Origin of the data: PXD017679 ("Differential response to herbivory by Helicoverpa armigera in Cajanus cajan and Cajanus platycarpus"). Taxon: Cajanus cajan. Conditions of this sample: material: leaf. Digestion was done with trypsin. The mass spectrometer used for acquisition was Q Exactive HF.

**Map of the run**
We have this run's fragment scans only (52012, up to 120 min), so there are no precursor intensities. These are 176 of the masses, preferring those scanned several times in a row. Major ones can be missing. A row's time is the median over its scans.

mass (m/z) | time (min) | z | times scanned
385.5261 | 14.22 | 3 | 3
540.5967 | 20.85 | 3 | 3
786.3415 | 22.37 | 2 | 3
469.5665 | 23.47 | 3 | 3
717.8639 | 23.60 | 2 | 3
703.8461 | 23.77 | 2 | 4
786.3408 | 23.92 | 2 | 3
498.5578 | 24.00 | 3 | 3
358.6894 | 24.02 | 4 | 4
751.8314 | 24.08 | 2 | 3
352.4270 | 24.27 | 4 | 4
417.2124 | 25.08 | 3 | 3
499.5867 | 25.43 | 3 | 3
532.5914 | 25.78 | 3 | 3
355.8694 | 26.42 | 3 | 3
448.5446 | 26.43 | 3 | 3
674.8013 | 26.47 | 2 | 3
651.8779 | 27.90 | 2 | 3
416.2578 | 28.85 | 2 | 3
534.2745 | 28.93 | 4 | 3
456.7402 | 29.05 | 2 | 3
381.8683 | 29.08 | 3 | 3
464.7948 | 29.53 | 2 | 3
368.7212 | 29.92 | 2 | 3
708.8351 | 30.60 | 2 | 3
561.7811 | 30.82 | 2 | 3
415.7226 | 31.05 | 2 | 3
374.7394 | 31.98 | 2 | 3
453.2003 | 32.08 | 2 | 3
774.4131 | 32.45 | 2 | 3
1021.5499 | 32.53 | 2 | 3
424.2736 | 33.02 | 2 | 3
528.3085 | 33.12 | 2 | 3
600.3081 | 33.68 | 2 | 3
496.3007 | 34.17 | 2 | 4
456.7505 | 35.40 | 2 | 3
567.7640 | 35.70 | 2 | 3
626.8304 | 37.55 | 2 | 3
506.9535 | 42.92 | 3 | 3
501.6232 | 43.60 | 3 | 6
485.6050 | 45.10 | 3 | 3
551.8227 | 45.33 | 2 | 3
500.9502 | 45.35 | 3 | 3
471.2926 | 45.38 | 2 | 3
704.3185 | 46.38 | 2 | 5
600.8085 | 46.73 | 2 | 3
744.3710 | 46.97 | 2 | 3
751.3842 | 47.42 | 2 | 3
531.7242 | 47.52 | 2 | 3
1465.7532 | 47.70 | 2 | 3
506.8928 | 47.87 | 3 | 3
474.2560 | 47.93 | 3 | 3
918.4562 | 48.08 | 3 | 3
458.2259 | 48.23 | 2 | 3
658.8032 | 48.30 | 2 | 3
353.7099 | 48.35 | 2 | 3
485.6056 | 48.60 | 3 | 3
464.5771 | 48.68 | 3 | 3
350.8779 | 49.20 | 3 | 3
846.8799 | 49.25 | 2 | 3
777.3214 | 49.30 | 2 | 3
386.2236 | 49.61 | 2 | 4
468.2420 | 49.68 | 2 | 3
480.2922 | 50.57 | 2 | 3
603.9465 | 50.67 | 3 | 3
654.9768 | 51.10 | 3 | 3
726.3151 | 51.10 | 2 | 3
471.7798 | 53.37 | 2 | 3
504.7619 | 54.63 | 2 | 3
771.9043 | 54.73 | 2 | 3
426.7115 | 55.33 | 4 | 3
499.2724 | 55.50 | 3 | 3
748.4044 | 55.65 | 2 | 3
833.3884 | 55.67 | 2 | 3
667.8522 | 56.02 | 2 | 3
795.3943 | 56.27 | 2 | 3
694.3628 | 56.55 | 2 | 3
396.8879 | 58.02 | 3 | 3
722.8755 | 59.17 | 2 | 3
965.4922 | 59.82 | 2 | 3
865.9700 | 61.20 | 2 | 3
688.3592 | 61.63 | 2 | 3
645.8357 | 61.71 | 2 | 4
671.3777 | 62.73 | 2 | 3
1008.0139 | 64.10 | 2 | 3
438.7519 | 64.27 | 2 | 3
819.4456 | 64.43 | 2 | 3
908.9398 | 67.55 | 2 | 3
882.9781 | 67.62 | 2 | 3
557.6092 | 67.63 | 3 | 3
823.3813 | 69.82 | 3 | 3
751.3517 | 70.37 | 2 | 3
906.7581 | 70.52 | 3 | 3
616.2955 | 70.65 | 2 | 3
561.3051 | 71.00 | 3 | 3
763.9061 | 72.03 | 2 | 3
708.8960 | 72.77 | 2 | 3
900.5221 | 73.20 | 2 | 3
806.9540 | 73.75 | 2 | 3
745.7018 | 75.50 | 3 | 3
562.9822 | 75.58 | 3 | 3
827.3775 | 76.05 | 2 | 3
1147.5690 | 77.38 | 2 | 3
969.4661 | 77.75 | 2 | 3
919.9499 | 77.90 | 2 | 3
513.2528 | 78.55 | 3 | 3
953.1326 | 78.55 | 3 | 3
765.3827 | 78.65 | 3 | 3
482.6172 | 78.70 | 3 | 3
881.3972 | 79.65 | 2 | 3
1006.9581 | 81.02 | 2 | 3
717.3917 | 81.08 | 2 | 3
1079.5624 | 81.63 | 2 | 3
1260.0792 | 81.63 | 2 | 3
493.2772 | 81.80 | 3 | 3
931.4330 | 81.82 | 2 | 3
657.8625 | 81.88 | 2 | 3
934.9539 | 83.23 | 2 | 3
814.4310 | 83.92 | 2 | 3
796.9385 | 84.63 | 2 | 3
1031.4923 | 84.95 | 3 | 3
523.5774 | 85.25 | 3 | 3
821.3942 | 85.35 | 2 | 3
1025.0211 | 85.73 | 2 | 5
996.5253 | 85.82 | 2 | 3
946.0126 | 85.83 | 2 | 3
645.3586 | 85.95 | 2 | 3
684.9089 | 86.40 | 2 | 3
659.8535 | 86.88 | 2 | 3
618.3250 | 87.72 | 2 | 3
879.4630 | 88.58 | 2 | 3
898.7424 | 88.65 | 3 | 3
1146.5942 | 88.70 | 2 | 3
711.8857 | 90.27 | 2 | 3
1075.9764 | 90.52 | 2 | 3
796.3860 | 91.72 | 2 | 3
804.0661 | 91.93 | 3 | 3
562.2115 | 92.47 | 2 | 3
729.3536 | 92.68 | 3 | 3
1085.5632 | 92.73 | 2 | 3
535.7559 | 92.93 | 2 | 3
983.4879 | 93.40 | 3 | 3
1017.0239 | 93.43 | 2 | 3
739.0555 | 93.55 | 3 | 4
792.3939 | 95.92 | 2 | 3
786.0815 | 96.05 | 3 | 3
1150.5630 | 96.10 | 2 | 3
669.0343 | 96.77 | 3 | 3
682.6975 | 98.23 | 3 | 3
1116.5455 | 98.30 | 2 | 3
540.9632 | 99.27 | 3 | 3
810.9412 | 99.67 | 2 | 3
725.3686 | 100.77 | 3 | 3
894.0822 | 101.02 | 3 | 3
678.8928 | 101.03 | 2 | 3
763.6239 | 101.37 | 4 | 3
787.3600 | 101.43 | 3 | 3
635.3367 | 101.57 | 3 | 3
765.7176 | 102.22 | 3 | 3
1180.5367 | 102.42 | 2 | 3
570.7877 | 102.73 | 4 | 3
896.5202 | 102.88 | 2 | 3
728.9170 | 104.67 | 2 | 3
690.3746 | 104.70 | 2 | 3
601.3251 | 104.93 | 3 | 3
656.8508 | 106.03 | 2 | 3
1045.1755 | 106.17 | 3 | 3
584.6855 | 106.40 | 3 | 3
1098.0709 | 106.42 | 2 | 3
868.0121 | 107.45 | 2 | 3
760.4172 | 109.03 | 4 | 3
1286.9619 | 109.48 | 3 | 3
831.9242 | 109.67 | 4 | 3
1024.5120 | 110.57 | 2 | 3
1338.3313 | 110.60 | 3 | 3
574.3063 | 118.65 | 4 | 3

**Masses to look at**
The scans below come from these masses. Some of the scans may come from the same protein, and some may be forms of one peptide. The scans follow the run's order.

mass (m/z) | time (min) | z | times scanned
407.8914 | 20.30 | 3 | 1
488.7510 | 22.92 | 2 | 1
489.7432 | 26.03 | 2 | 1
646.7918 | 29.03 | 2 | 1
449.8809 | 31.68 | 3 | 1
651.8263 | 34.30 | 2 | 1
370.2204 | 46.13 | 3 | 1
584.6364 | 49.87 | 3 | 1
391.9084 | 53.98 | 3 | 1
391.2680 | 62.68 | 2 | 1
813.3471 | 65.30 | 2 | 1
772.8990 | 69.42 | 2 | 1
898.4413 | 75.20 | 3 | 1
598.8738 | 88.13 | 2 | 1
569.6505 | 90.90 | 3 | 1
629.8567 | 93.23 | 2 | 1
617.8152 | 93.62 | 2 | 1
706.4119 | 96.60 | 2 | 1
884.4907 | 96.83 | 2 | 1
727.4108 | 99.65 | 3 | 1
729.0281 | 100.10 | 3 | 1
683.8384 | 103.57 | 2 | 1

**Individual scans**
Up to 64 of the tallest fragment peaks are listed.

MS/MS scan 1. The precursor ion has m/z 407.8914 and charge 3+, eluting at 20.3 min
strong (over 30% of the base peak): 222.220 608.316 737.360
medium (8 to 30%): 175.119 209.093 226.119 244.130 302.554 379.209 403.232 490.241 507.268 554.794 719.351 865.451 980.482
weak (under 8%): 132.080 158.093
Assignment: LKDKETQGFR (0.99)
Source protein: Signal recognition particle subunit SRP72 (KK1_025187, A0A151SDY4)
Peaks accounted for:
- y1-NH3, 158.093
- y1, 175.119
- int(KD), 244.130
- y3, 379.209
- y4-NH3, 490.241
- y4, 507.268
- y9++, 554.794
- y5, 608.316
- y6-H2O, 719.351
- y6, 737.360
- y7, 865.451
- y8, 980.482

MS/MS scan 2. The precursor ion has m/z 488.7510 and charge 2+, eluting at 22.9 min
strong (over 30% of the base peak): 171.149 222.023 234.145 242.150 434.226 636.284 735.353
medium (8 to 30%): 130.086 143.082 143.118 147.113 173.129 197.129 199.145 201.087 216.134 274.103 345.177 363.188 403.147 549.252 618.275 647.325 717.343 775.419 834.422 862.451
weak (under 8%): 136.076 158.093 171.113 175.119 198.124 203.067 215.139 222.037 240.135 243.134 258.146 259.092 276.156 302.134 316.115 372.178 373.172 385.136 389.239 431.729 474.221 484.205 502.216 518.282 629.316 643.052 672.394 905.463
Assignment: AAVVSDAESK (0.99)
Source protein: Peptide transporter PTR2 (KK1_023712, A0A151T2R8)
Peaks accounted for:
- y1-NH3, 130.086
- b2, 143.082
- int(AV-CO), 143.118
- y1, 147.113
- int(AV), 171.113
- int(VV-CO), 171.149
- int(VV), 199.145
- int(AE), 201.087
- int(SD), 203.067
- y2-H2O, 216.134
- y2, 234.145
- b3, 242.150
- int(SDA), 274.103
- int(VSD), 302.134
- int(DAE), 316.115
- y3-H2O, 345.177
- y3, 363.188
- int(VSDA), 373.172
- int(SDAE), 403.147
- y4, 434.226
- y5, 549.252
- y6-H2O, 618.275
- y6, 636.284
- y7-H2O, 717.343
- y7, 735.353
- y8, 834.422
- y9, 905.463
Probable second peptide in the scan: LSKEEIEK (2+), giving y2 276.156, y3 389.239, y4 518.282, y5 647.325, y6 775.419, y7 862.451

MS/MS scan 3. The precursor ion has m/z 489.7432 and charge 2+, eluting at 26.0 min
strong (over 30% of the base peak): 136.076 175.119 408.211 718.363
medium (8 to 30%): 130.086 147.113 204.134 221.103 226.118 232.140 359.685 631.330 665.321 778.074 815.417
Assignment: YPSGHYVR (0.85)
Source protein: Exosome complex exonuclease RRP44 (KK1_039263, A0A151R9W1)
Peaks accounted for:
- imm(Y), 136.076
- y1, 175.119
- y6++, 359.685
- y7++, 408.211
- y5, 631.330
- y6, 718.363
- y7, 815.417

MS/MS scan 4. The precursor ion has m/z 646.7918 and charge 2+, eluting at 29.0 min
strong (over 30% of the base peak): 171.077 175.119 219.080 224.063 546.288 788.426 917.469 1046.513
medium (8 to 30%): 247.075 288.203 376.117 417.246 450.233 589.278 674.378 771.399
Assignment: DMEENKELER (0.99)
Source protein: Peptide-N(4)-(N-acetyl-beta-glucosaminyl)asparagine amidase (KK1_011085, A0A151TXN5)
Peaks accounted for:
- y1, 175.119
- a2, 219.080
- b2, 247.075
- b3, 376.117
- y3, 417.246
- y7-H2O++, 450.233
- y4, 546.288
- y9++, 589.278
- y5, 674.378
- y6-NH3, 771.399
- y6, 788.426
- y7, 917.469
- y8, 1046.513

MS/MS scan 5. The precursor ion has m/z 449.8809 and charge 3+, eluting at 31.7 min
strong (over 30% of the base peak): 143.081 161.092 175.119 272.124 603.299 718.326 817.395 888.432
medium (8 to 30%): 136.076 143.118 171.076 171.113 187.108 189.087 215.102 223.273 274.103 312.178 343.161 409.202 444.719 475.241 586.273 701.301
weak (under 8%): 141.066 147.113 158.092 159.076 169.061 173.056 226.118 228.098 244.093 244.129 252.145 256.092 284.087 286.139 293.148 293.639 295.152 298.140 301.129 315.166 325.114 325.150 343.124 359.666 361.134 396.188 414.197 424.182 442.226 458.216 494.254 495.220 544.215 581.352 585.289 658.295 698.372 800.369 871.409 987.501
Assignment: FFVFSNEYHR at M+2 (0.40)
Source protein: Exosome complex exonuclease RRP44 (KK1_039263, A0A151R9W1), if the peptide is right
Peaks accounted for:
- imm(Y), 136.076
- y1-NH3, 158.092
- y1, 175.119
- y4-H2O++, 293.639
- y2-NH3, 295.152
- y2, 312.178
- y5++, 359.666
- y3-NH3, 458.216
- y3, 475.241
- int(NEYH), 544.215
- y4-H2O, 586.273
- y5-NH3, 701.301
- y5, 718.326

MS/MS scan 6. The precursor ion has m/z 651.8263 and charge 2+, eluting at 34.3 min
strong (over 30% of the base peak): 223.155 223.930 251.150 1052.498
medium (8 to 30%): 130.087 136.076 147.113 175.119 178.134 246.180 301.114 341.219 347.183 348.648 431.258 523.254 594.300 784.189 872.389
Assignment: HINASAYDNAVK (0.99)
Source protein: Signal recognition particle subunit SRP72 (KK1_025187, A0A151SDY4)
Peaks accounted for:
- y1-NH3, 130.087
- imm(Y), 136.076
- y1, 147.113
- a2, 223.155
- y2, 246.180
- b2, 251.150
- int(DNA), 301.114
- b3-H2O, 347.183
- y4, 431.258
- b5, 523.254
- b6, 594.300
- b8, 872.389
- y10, 1052.498

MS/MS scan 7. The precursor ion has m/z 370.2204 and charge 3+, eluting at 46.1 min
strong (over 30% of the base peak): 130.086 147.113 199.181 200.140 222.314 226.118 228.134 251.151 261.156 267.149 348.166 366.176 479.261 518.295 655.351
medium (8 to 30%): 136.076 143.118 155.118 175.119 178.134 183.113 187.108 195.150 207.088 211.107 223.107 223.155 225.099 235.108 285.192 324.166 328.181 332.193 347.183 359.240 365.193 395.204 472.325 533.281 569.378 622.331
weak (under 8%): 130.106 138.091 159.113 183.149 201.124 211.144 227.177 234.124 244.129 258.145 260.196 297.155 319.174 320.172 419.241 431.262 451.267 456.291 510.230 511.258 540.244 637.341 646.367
Assignment: LLNLHSVANK (0.98)
Source protein: Ferritin (KK1_005702, A0A151U190)
Peaks accounted for:
- y1-NH3, 130.086
- y1, 147.113
- a2, 199.181
- b2, 227.177
- y2-NH3, 244.129
- int(SVA), 258.145
- y2, 261.156
- y6-H2O++, 319.174
- int(HSV), 324.166
- y6++, 328.181
- y3, 332.193
- int(NLH), 365.193
- int(HSVA), 395.204
- y4, 431.262
- y5, 518.295
- y6-H2O, 637.341
- y6, 655.351

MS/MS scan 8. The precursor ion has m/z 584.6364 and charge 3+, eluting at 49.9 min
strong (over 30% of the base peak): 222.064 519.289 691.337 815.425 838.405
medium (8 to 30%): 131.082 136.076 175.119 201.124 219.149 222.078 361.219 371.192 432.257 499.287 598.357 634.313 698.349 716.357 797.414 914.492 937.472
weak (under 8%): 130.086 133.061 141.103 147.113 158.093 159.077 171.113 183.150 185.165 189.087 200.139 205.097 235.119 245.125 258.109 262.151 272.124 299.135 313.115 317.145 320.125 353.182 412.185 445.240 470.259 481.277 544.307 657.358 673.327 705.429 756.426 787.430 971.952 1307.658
Assignment: SASAKPSSVVFGDSAVSR (0.99)
Source protein: Aspartic proteinase nepenthesin-1 (KK1_011221, A0A151TY02)
Peaks accounted for:
- a2, 131.082
- y1-NH3, 158.093
- b2, 159.077
- int(AV), 171.113
- y1, 175.119
- int(AK), 200.139
- int(FG), 205.097
- y2-NH3, 245.125
- y2, 262.151
- int(PSS), 272.124
- b4-H2O, 299.135
- b4, 317.145
- int(FGD), 320.125
- y3, 361.219
- int(PSSV), 371.192
- y4, 432.257
- b5, 445.240
- int(PSSVV), 470.259
- y5, 519.289
- y6, 634.313
- y7-H2O, 673.327
- y7, 691.337
- b8-H2O, 698.349
- b8, 716.357
- a9, 787.430
- y16++, 797.414
- b9, 815.425
- y8, 838.405
- b10, 914.492
- y9, 937.472
- y13, 1307.658

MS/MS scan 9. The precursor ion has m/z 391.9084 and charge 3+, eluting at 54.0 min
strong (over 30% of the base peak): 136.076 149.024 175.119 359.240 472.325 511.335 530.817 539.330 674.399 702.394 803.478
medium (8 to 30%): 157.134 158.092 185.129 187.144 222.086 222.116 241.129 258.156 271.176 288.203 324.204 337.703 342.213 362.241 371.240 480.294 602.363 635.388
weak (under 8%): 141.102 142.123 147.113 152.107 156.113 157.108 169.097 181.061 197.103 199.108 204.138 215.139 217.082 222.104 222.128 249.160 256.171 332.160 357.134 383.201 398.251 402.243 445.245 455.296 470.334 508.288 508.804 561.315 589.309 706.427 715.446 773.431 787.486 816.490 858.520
Assignment: LTRPAYIALR (0.99)
Source protein: Aspartic proteinase nepenthesin-1 (KK1_011221, A0A151TY02)
Peaks accounted for:
- imm(Y), 136.076
- int(PA-CO), 141.102
- y1-H2O, 157.108
- int(IA-CO), 157.134
- y1-NH3, 158.092
- int(PA), 169.097
- y1, 175.119
- int(IA), 185.129
- a2, 187.144
- b2, 215.139
- int(TR), 258.156
- y2-NH3, 271.176
- y2, 288.203
- int(PAY), 332.160
- y3-NH3, 342.213
- y3, 359.240
- b3, 371.240
- y7++, 402.243
- int(PAYI), 445.245
- y4-NH3, 455.296
- y4, 472.325
- y8++, 480.294
- a5, 511.335
- y9++, 530.817
- b5, 539.330
- y5, 635.388
- a6, 674.399
- b6, 702.394
- y6, 706.427
- y7, 803.478

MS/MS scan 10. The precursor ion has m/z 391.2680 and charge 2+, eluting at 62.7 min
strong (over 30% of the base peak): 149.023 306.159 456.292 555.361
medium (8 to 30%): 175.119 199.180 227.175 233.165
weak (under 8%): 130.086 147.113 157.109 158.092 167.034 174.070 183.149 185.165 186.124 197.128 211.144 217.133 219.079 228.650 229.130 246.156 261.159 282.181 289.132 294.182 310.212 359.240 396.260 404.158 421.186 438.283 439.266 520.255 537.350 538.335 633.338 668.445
Assignment: IIVPLAR (0.75) or IIVPIAR (0.25)
I/L variants: identical fragment masses.
Source protein: Peptide transporter PTR2 (KK1_023712, A0A151T2R8)
Peaks accounted for (top candidate):
- y1-H2O, 157.109
- y1-NH3, 158.092
- y1, 175.119
- int(PL-CO), 183.149
- int(VP), 197.128
- a2, 199.180
- int(PL), 211.144
- b2, 227.175
- y4++, 228.650
- y2-NH3, 229.130
- y2, 246.156
- int(PLA), 282.181
- int(IVP), 310.212
- y3, 359.240
- y4-H2O, 438.283
- y4-NH3, 439.266
- y4, 456.292
- y5-NH3, 538.335
- y5, 555.361
- y6, 668.445

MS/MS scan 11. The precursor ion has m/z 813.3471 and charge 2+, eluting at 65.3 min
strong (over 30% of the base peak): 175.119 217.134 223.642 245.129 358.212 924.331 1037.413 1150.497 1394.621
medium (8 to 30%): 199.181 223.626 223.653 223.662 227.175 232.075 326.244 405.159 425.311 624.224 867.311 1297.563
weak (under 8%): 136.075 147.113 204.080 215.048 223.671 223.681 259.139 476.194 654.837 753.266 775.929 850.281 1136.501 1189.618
Assignment: AC[+57.0215]PFILGNEC[+57.0215]C[+57.0215]ER (0.99)
Source protein: Peptide transporter PTR2 (KK1_023712, A0A151T2R8)
Peaks accounted for:
- y1, 175.119
- int(IL-CO), 199.181
- a2, 204.080
- int(PF-CO), 217.134
- int(IL), 227.175
- b2, 232.075
- int(PF), 245.129
- int(PFI), 358.212
- int(C[+57.0215]PF), 405.159
- b4, 476.194
- y4, 624.224
- y5, 753.266
- y6-NH3, 850.281
- y6, 867.311
- y7, 924.331
- y8, 1037.413
- y9, 1150.497
- y10, 1297.563
- y11, 1394.621

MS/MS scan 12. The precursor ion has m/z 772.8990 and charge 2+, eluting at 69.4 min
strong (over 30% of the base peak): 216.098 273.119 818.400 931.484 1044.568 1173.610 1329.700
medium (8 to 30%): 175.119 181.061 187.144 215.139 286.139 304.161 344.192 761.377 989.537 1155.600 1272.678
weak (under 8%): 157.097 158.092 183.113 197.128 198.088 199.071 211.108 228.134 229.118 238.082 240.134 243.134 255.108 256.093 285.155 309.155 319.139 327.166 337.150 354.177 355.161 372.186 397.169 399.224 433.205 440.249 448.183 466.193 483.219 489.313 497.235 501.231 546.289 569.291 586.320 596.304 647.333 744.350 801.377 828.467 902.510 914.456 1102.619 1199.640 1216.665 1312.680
Assignment: SQGVELLGNTIEER (0.99)
Source protein: glutathione transferase (KK1_044027, A0A151QXC1)
Peaks accounted for:
- int(GV), 157.097
- y1-NH3, 158.092
- y1, 175.119
- int(TI-CO), 187.144
- int(TI-H2O), 197.128
- b2-H2O, 198.088
- b2-NH3, 199.071
- int(VE-H2O), 211.108
- int(TI), 215.139
- b2, 216.098
- int(VE), 229.118
- int(EL), 243.134
- b3-H2O, 255.108
- b3-NH3, 256.093
- b3, 273.119
- int(QGV), 285.155
- int(GVE), 286.139
- y2, 304.161
- a4, 344.192
- b4-H2O, 354.177
- b4-NH3, 355.161
- b4, 372.186
- int(GVEL), 399.224
- y3, 433.205
- b5-H2O, 483.219
- b5, 501.231
- y4, 546.289
- b6-H2O, 596.304
- y5, 647.333
- y6-NH3, 744.350
- y6, 761.377
- y7-NH3, 801.377
- y7, 818.400
- y8-NH3, 914.456
- y8, 931.484
- y9, 1044.568
- y10-H2O, 1155.600
- y10, 1173.610
- y11, 1272.678
- y12-NH3, 1312.680
- y12, 1329.700

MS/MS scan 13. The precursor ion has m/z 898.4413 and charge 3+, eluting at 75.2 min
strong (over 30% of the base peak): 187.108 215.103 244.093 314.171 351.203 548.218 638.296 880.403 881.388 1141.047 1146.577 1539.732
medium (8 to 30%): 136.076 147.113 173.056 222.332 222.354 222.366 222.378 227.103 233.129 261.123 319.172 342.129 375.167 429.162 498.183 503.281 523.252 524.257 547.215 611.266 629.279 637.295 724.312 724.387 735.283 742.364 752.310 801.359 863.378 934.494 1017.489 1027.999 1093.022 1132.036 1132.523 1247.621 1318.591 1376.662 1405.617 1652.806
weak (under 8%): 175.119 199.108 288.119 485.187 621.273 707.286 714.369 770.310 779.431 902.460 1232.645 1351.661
Assignment: N[+0.9840]VVVPEDSSLLYETPDKSSAIEGSR (0.90)
Source protein: Peptide transporter PTR2 (KK1_023712, A0A151T2R8)
Peaks accounted for:
- imm(Y), 136.076
- y1, 175.119
- a2, 187.108
- int(TP), 199.108
- b2, 215.103
- int(PE), 227.103
- b3, 314.171
- y3, 319.172
- int(PED), 342.129
- int(PEDS), 429.162
- int(PEDSSL), 629.279
- y9, 934.494
- y19++, 1027.999
- y21-H2O++, 1132.036
- y21-NH3++, 1132.523
- y21++, 1141.047
- y11, 1146.577
- y12, 1247.621
- y13, 1376.662
- y14, 1539.732
- y15, 1652.806

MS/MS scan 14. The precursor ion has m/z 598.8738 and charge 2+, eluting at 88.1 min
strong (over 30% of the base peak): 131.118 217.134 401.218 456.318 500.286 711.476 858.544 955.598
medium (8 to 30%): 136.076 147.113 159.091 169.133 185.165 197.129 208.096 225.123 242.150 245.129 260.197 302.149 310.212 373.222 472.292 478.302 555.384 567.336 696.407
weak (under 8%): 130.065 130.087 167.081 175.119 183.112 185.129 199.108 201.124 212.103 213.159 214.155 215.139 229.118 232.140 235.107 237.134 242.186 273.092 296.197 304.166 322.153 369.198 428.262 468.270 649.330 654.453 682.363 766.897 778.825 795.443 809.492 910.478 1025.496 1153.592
Assignment: LQPFGVVPVIK (0.99)
Source protein: glutathione transferase (KK1_044027, A0A151QXC1)
Peaks accounted for:
- y1-NH3, 130.087
- y1, 147.113
- int(VP-CO), 169.133
- int(VI-CO), 185.165
- int(VP), 197.129
- int(VI), 213.159
- a2, 214.155
- int(PF-CO), 217.134
- b2-NH3, 225.123
- b2, 242.150
- y2-H2O, 242.186
- int(PF), 245.129
- y2, 260.197
- int(VVP), 296.197
- int(PFG), 302.149
- int(FGV), 304.166
- int(PVI), 310.212
- int(PFGV), 401.218
- y4, 456.318
- y9++, 478.302
- int(PFGVV), 500.286
- y5, 555.384
- y6, 654.453
- y7, 711.476
- y8, 858.544
- y9, 955.598

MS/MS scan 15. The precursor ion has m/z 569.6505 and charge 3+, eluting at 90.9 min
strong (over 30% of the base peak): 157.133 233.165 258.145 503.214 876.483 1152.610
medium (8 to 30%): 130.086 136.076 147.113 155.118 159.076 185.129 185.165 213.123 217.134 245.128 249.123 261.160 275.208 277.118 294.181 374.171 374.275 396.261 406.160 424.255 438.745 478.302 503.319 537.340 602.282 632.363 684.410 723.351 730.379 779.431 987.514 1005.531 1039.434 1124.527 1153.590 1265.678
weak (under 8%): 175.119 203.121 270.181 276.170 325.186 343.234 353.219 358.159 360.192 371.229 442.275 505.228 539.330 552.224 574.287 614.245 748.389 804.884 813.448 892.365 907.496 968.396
Assignment: ALTGVIFEPFEEVKK (0.99)
Source protein: Ferritin (KK1_005702, A0A151U190)
Peaks accounted for:
- y1-NH3, 130.086
- y1, 147.113
- a2, 157.133
- int(TG), 159.076
- b2, 185.129
- int(PF-CO), 217.134
- int(IF-CO), 233.165
- int(PF), 245.128
- int(FE-CO), 249.123
- int(TGV), 258.145
- int(IF), 261.160
- int(GVI), 270.181
- y2, 275.208
- int(FE), 277.118
- b4-H2O, 325.186
- int(EEV), 358.159
- int(LTGV), 371.229
- int(FEP), 374.171
- y3, 374.275
- int(FEE), 406.160
- b5-H2O, 424.255
- y7++, 438.745
- int(EPFE), 503.214
- y4, 503.319
- int(FEEV), 505.228
- b6-H2O, 537.340
- int(PFEEV), 602.282
- y5, 632.363
- b7-H2O, 684.410
- int(PFEEVK), 730.379
- y6, 779.431
- b8-H2O, 813.448
- y7, 876.483
- y8-H2O, 987.514
- y8, 1005.531
- y10, 1265.678

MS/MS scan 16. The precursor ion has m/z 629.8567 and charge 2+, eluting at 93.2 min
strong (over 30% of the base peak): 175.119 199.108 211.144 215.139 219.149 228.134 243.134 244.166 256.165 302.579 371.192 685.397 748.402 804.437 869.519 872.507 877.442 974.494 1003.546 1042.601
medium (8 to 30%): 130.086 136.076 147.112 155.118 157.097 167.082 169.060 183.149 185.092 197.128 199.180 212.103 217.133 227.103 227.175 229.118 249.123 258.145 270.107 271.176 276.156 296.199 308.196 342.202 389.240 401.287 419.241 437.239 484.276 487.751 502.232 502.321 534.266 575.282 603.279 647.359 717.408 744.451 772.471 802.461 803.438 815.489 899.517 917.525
Assignment: VGVMGALEIIEK (0.99)
Source protein: Dipeptide epimerase (KK1_023661, A0A151T2D7)
Peaks accounted for:
- y1-NH3, 130.086
- y1, 147.112
- b2, 157.097
- b3, 256.165
- y2-H2O, 258.145
- y2, 276.156
- y3, 389.240
- y4, 502.321
- y6, 744.451
- y7, 815.489
- y8, 872.507
- y9, 1003.546

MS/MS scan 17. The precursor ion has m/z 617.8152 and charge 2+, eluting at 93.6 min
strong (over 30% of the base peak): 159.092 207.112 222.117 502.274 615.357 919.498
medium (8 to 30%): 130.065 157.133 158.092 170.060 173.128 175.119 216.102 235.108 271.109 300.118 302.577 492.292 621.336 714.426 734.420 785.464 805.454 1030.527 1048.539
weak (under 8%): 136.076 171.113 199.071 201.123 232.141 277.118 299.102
Assignment: WENALELFGR (0.99)
Source protein: DYW domain-containing protein (KK1_002303, A0A151SMR2)
Peaks accounted for:
- y1-NH3, 158.092
- imm(W), 159.092
- y1, 175.119
- y2, 232.141
- y4, 492.292
- y5, 621.336
- y6, 734.420
- y7, 805.454
- y8, 919.498
- y9-H2O, 1030.527
- y9, 1048.539

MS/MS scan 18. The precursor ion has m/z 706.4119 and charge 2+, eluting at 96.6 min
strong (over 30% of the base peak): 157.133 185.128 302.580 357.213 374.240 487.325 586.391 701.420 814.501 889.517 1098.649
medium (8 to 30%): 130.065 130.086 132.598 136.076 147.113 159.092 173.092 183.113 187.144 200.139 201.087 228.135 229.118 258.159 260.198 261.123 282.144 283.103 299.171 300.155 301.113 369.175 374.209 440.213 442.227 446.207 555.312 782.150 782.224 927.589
Assignment: IAEGNLLDVINIK (0.99)
Source protein: Dipeptide epimerase (KK1_023661, A0A151T2D7)
Peaks accounted for:
- y1-NH3, 130.086
- y1, 147.113
- a2, 157.133
- int(AE-CO), 173.092
- b2, 185.128
- int(NL-CO), 200.139
- int(AE), 201.087
- int(NL), 228.135
- int(LD), 229.118
- y2, 260.198
- int(EGN-H2O), 283.103
- int(EGN), 301.113
- y3-NH3, 357.213
- y3, 374.240
- int(DVIN), 442.227
- y4, 487.325
- y5, 586.391
- y6, 701.420
- y7, 814.501
- y8, 927.589
- y10, 1098.649

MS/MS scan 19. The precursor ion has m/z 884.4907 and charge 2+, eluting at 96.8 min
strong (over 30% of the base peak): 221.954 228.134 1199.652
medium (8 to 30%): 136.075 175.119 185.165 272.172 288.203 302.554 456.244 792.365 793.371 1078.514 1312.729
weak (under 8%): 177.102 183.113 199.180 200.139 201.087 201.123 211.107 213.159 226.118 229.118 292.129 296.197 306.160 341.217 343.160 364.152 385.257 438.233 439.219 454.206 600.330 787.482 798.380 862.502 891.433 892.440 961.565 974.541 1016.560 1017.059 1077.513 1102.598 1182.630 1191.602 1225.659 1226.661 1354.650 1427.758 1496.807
Assignment: LNLDIPQNNTFLLPR (0.99)
Source protein: DNA-directed RNA polymerase subunit beta (rpoB, A0A1D8DAR4)
Peaks accounted for:
- y1, 175.119
- a2, 200.139
- int(LD-CO), 201.123
- b2-NH3, 211.107
- int(PQ), 226.118
- b2, 228.134
- int(LD), 229.118
- y2, 272.172
- b3, 341.217
- int(NLD), 343.160
- y3, 385.257
- b4-H2O, 438.233
- b4-NH3, 439.219
- int(PQNN), 454.206
- b4, 456.244
- y10++, 600.330
- y8, 974.541
- y9, 1102.598
- y10-NH3, 1182.630
- y10, 1199.652
- y11, 1312.729
- y12, 1427.758
- b13, 1496.807

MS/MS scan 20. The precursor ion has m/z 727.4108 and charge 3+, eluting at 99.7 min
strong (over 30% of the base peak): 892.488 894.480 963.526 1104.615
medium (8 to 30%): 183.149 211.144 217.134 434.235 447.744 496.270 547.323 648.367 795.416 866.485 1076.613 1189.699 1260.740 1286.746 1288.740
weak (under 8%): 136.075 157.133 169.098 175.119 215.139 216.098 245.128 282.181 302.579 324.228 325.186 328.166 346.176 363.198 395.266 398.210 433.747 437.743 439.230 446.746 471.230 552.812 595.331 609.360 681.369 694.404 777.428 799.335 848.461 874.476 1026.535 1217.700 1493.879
Assignment: AENRPLNVPLIAPFTIATSR (0.99)
Source protein: Dipeptide epimerase (KK1_023661, A0A151T2D7)
Peaks accounted for:
- int(AP), 169.098
- y1, 175.119
- int(PL-CO), 183.149
- int(PL), 211.144
- int(TI), 215.139
- y2-NH3, 245.128
- int(IAP), 282.181
- int(PLI), 324.228
- int(PLN), 325.186
- y3-NH3, 346.176
- y3, 363.198
- int(PLIA), 395.266
- b7++, 398.210
- y4, 434.235
- y8-H2O++, 437.743
- b8-NH3++, 439.230
- y8++, 446.746
- b8++, 447.744
- b4, 471.230
- b9++, 496.270
- y5, 547.323
- b10++, 552.812
- b11++, 609.360
- y6, 648.367
- b6, 681.369
- y7-H2O, 777.428
- b7, 795.416
- a8, 866.485
- y8-H2O, 874.476
- y8, 892.488
- b8, 894.480
- y9, 963.526
- y10, 1076.613
- b10, 1104.615
- y11, 1189.699
- b11, 1217.700
- a12, 1260.740
- y12, 1286.746
- b12, 1288.740

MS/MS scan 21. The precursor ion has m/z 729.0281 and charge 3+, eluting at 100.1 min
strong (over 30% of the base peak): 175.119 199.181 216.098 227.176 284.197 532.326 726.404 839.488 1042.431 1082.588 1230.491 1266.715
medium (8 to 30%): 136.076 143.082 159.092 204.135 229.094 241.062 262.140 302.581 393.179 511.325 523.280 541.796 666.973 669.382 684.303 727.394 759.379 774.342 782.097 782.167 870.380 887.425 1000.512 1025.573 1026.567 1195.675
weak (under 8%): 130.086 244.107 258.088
Assignment: unidentified

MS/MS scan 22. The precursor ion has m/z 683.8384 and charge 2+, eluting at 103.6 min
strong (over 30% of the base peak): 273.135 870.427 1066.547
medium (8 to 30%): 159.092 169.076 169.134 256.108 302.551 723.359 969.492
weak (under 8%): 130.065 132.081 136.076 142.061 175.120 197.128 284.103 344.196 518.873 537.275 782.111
Assignment: NWPVFWQSFR (0.99)
Source protein: Protein PAM68, chloroplastic (KK1_012775, A0A151THG2)
Peaks accounted for:
- imm(W), 159.092
- int(PV-CO), 169.134
- y1, 175.120
- int(PV), 197.128
- a2, 273.135
- b2-NH3, 284.103
- int(PVF), 344.196
- y4, 537.275
- y5, 723.359
- y6, 870.427
- y7, 969.492
- y8, 1066.547

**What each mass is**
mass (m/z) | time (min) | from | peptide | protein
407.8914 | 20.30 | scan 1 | LKDKETQGFR | Signal recognition particle subunit SRP72 (A0A151SDY4)
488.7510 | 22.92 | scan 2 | AAVVSDAESK | Peptide transporter PTR2 (A0A151T2R8)
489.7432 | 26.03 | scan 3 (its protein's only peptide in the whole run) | YPSGHYVR | Exosome complex exonuclease RRP44 (A0A151R9W1) (rests on one peptide)
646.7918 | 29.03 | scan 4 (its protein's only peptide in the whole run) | DMEENKELER | Peptide-N(4)-(N-acetyl-beta-glucosaminyl)asparagine amidase (A0A151TXN5) (rests on one peptide)
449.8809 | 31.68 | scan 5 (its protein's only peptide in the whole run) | FFVFSNEYHR at M+2 (only a guess) | Exosome complex exonuclease RRP44 (A0A151R9W1), if the peptide is right (rests on one peptide)
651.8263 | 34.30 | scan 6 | HINASAYDNAVK | Signal recognition particle subunit SRP72 (A0A151SDY4)
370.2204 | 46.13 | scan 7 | LLNLHSVANK | Ferritin (A0A151U190)
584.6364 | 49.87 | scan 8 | SASAKPSSVVFGDSAVSR | Aspartic proteinase nepenthesin-1 (A0A151TY02)
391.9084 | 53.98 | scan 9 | LTRPAYIALR | Aspartic proteinase nepenthesin-1 (A0A151TY02)
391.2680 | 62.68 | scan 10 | IIVPLAR (I or L uncertain) | Peptide transporter PTR2 (A0A151T2R8)
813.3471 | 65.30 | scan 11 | AC[+57.0215]PFILGNEC[+57.0215]C[+57.0215]ER | Peptide transporter PTR2 (A0A151T2R8)
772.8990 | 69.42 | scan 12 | SQGVELLGNTIEER | glutathione transferase (A0A151QXC1)
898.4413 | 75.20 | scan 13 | N[+0.9840]VVVPEDSSLLYETPDKSSAIEGSR | Peptide transporter PTR2 (A0A151T2R8)
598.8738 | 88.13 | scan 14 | LQPFGVVPVIK | glutathione transferase (A0A151QXC1)
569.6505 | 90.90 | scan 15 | ALTGVIFEPFEEVKK | Ferritin (A0A151U190)
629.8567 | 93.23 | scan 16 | VGVMGALEIIEK | Dipeptide epimerase (A0A151T2D7)
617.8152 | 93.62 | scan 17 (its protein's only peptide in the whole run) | WENALELFGR | DYW domain-containing protein (A0A151SMR2) (rests on one peptide)
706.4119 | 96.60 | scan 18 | IAEGNLLDVINIK | Dipeptide epimerase (A0A151T2D7)
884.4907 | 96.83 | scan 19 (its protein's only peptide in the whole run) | LNLDIPQNNTFLLPR | rpoB (rests on one peptide)
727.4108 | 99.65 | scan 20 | AENRPLNVPLIAPFTIATSR | Dipeptide epimerase (A0A151T2D7)
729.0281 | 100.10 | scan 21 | unassigned | -
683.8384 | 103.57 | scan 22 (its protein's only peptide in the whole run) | NWPVFWQSFR | Protein PAM68, chloroplastic (A0A151THG2) (rests on one peptide)

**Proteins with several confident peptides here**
- Scans 1 and 6: 2 peptides of Signal recognition particle subunit SRP72 (KK1_025187, A0A151SDY4). These scans cover residues 28-39 and 292-301 of its 663 residues.
- Scans 2, 10, 11 and 13: 4 peptides of Peptide transporter PTR2 (KK1_023712, A0A151T2R8). These scans cover residues 41-65, 79-88, 173-179 and 391-403 of its 894 residues.
- Scans 7 and 15: 2 peptides of Ferritin (KK1_005702, A0A151U190). These scans cover residues 53-67 and 191-200 of its 255 residues.
- Scans 8 and 9: 2 peptides of Aspartic proteinase nepenthesin-1 (KK1_011221, A0A151TY02). These scans cover residues 139-156 and 192-201 of its 304 residues.
- Scans 12 and 14: 2 peptides of glutathione transferase (KK1_044027, A0A151QXC1). These scans cover residues 47-57 and 79-92 of its 215 residues.
- Scans 16, 18 and 20: 3 peptides of Dipeptide epimerase (KK1_023661, A0A151T2D7). These scans cover residues 56-75, 309-321 and 325-336 of its 415 residues.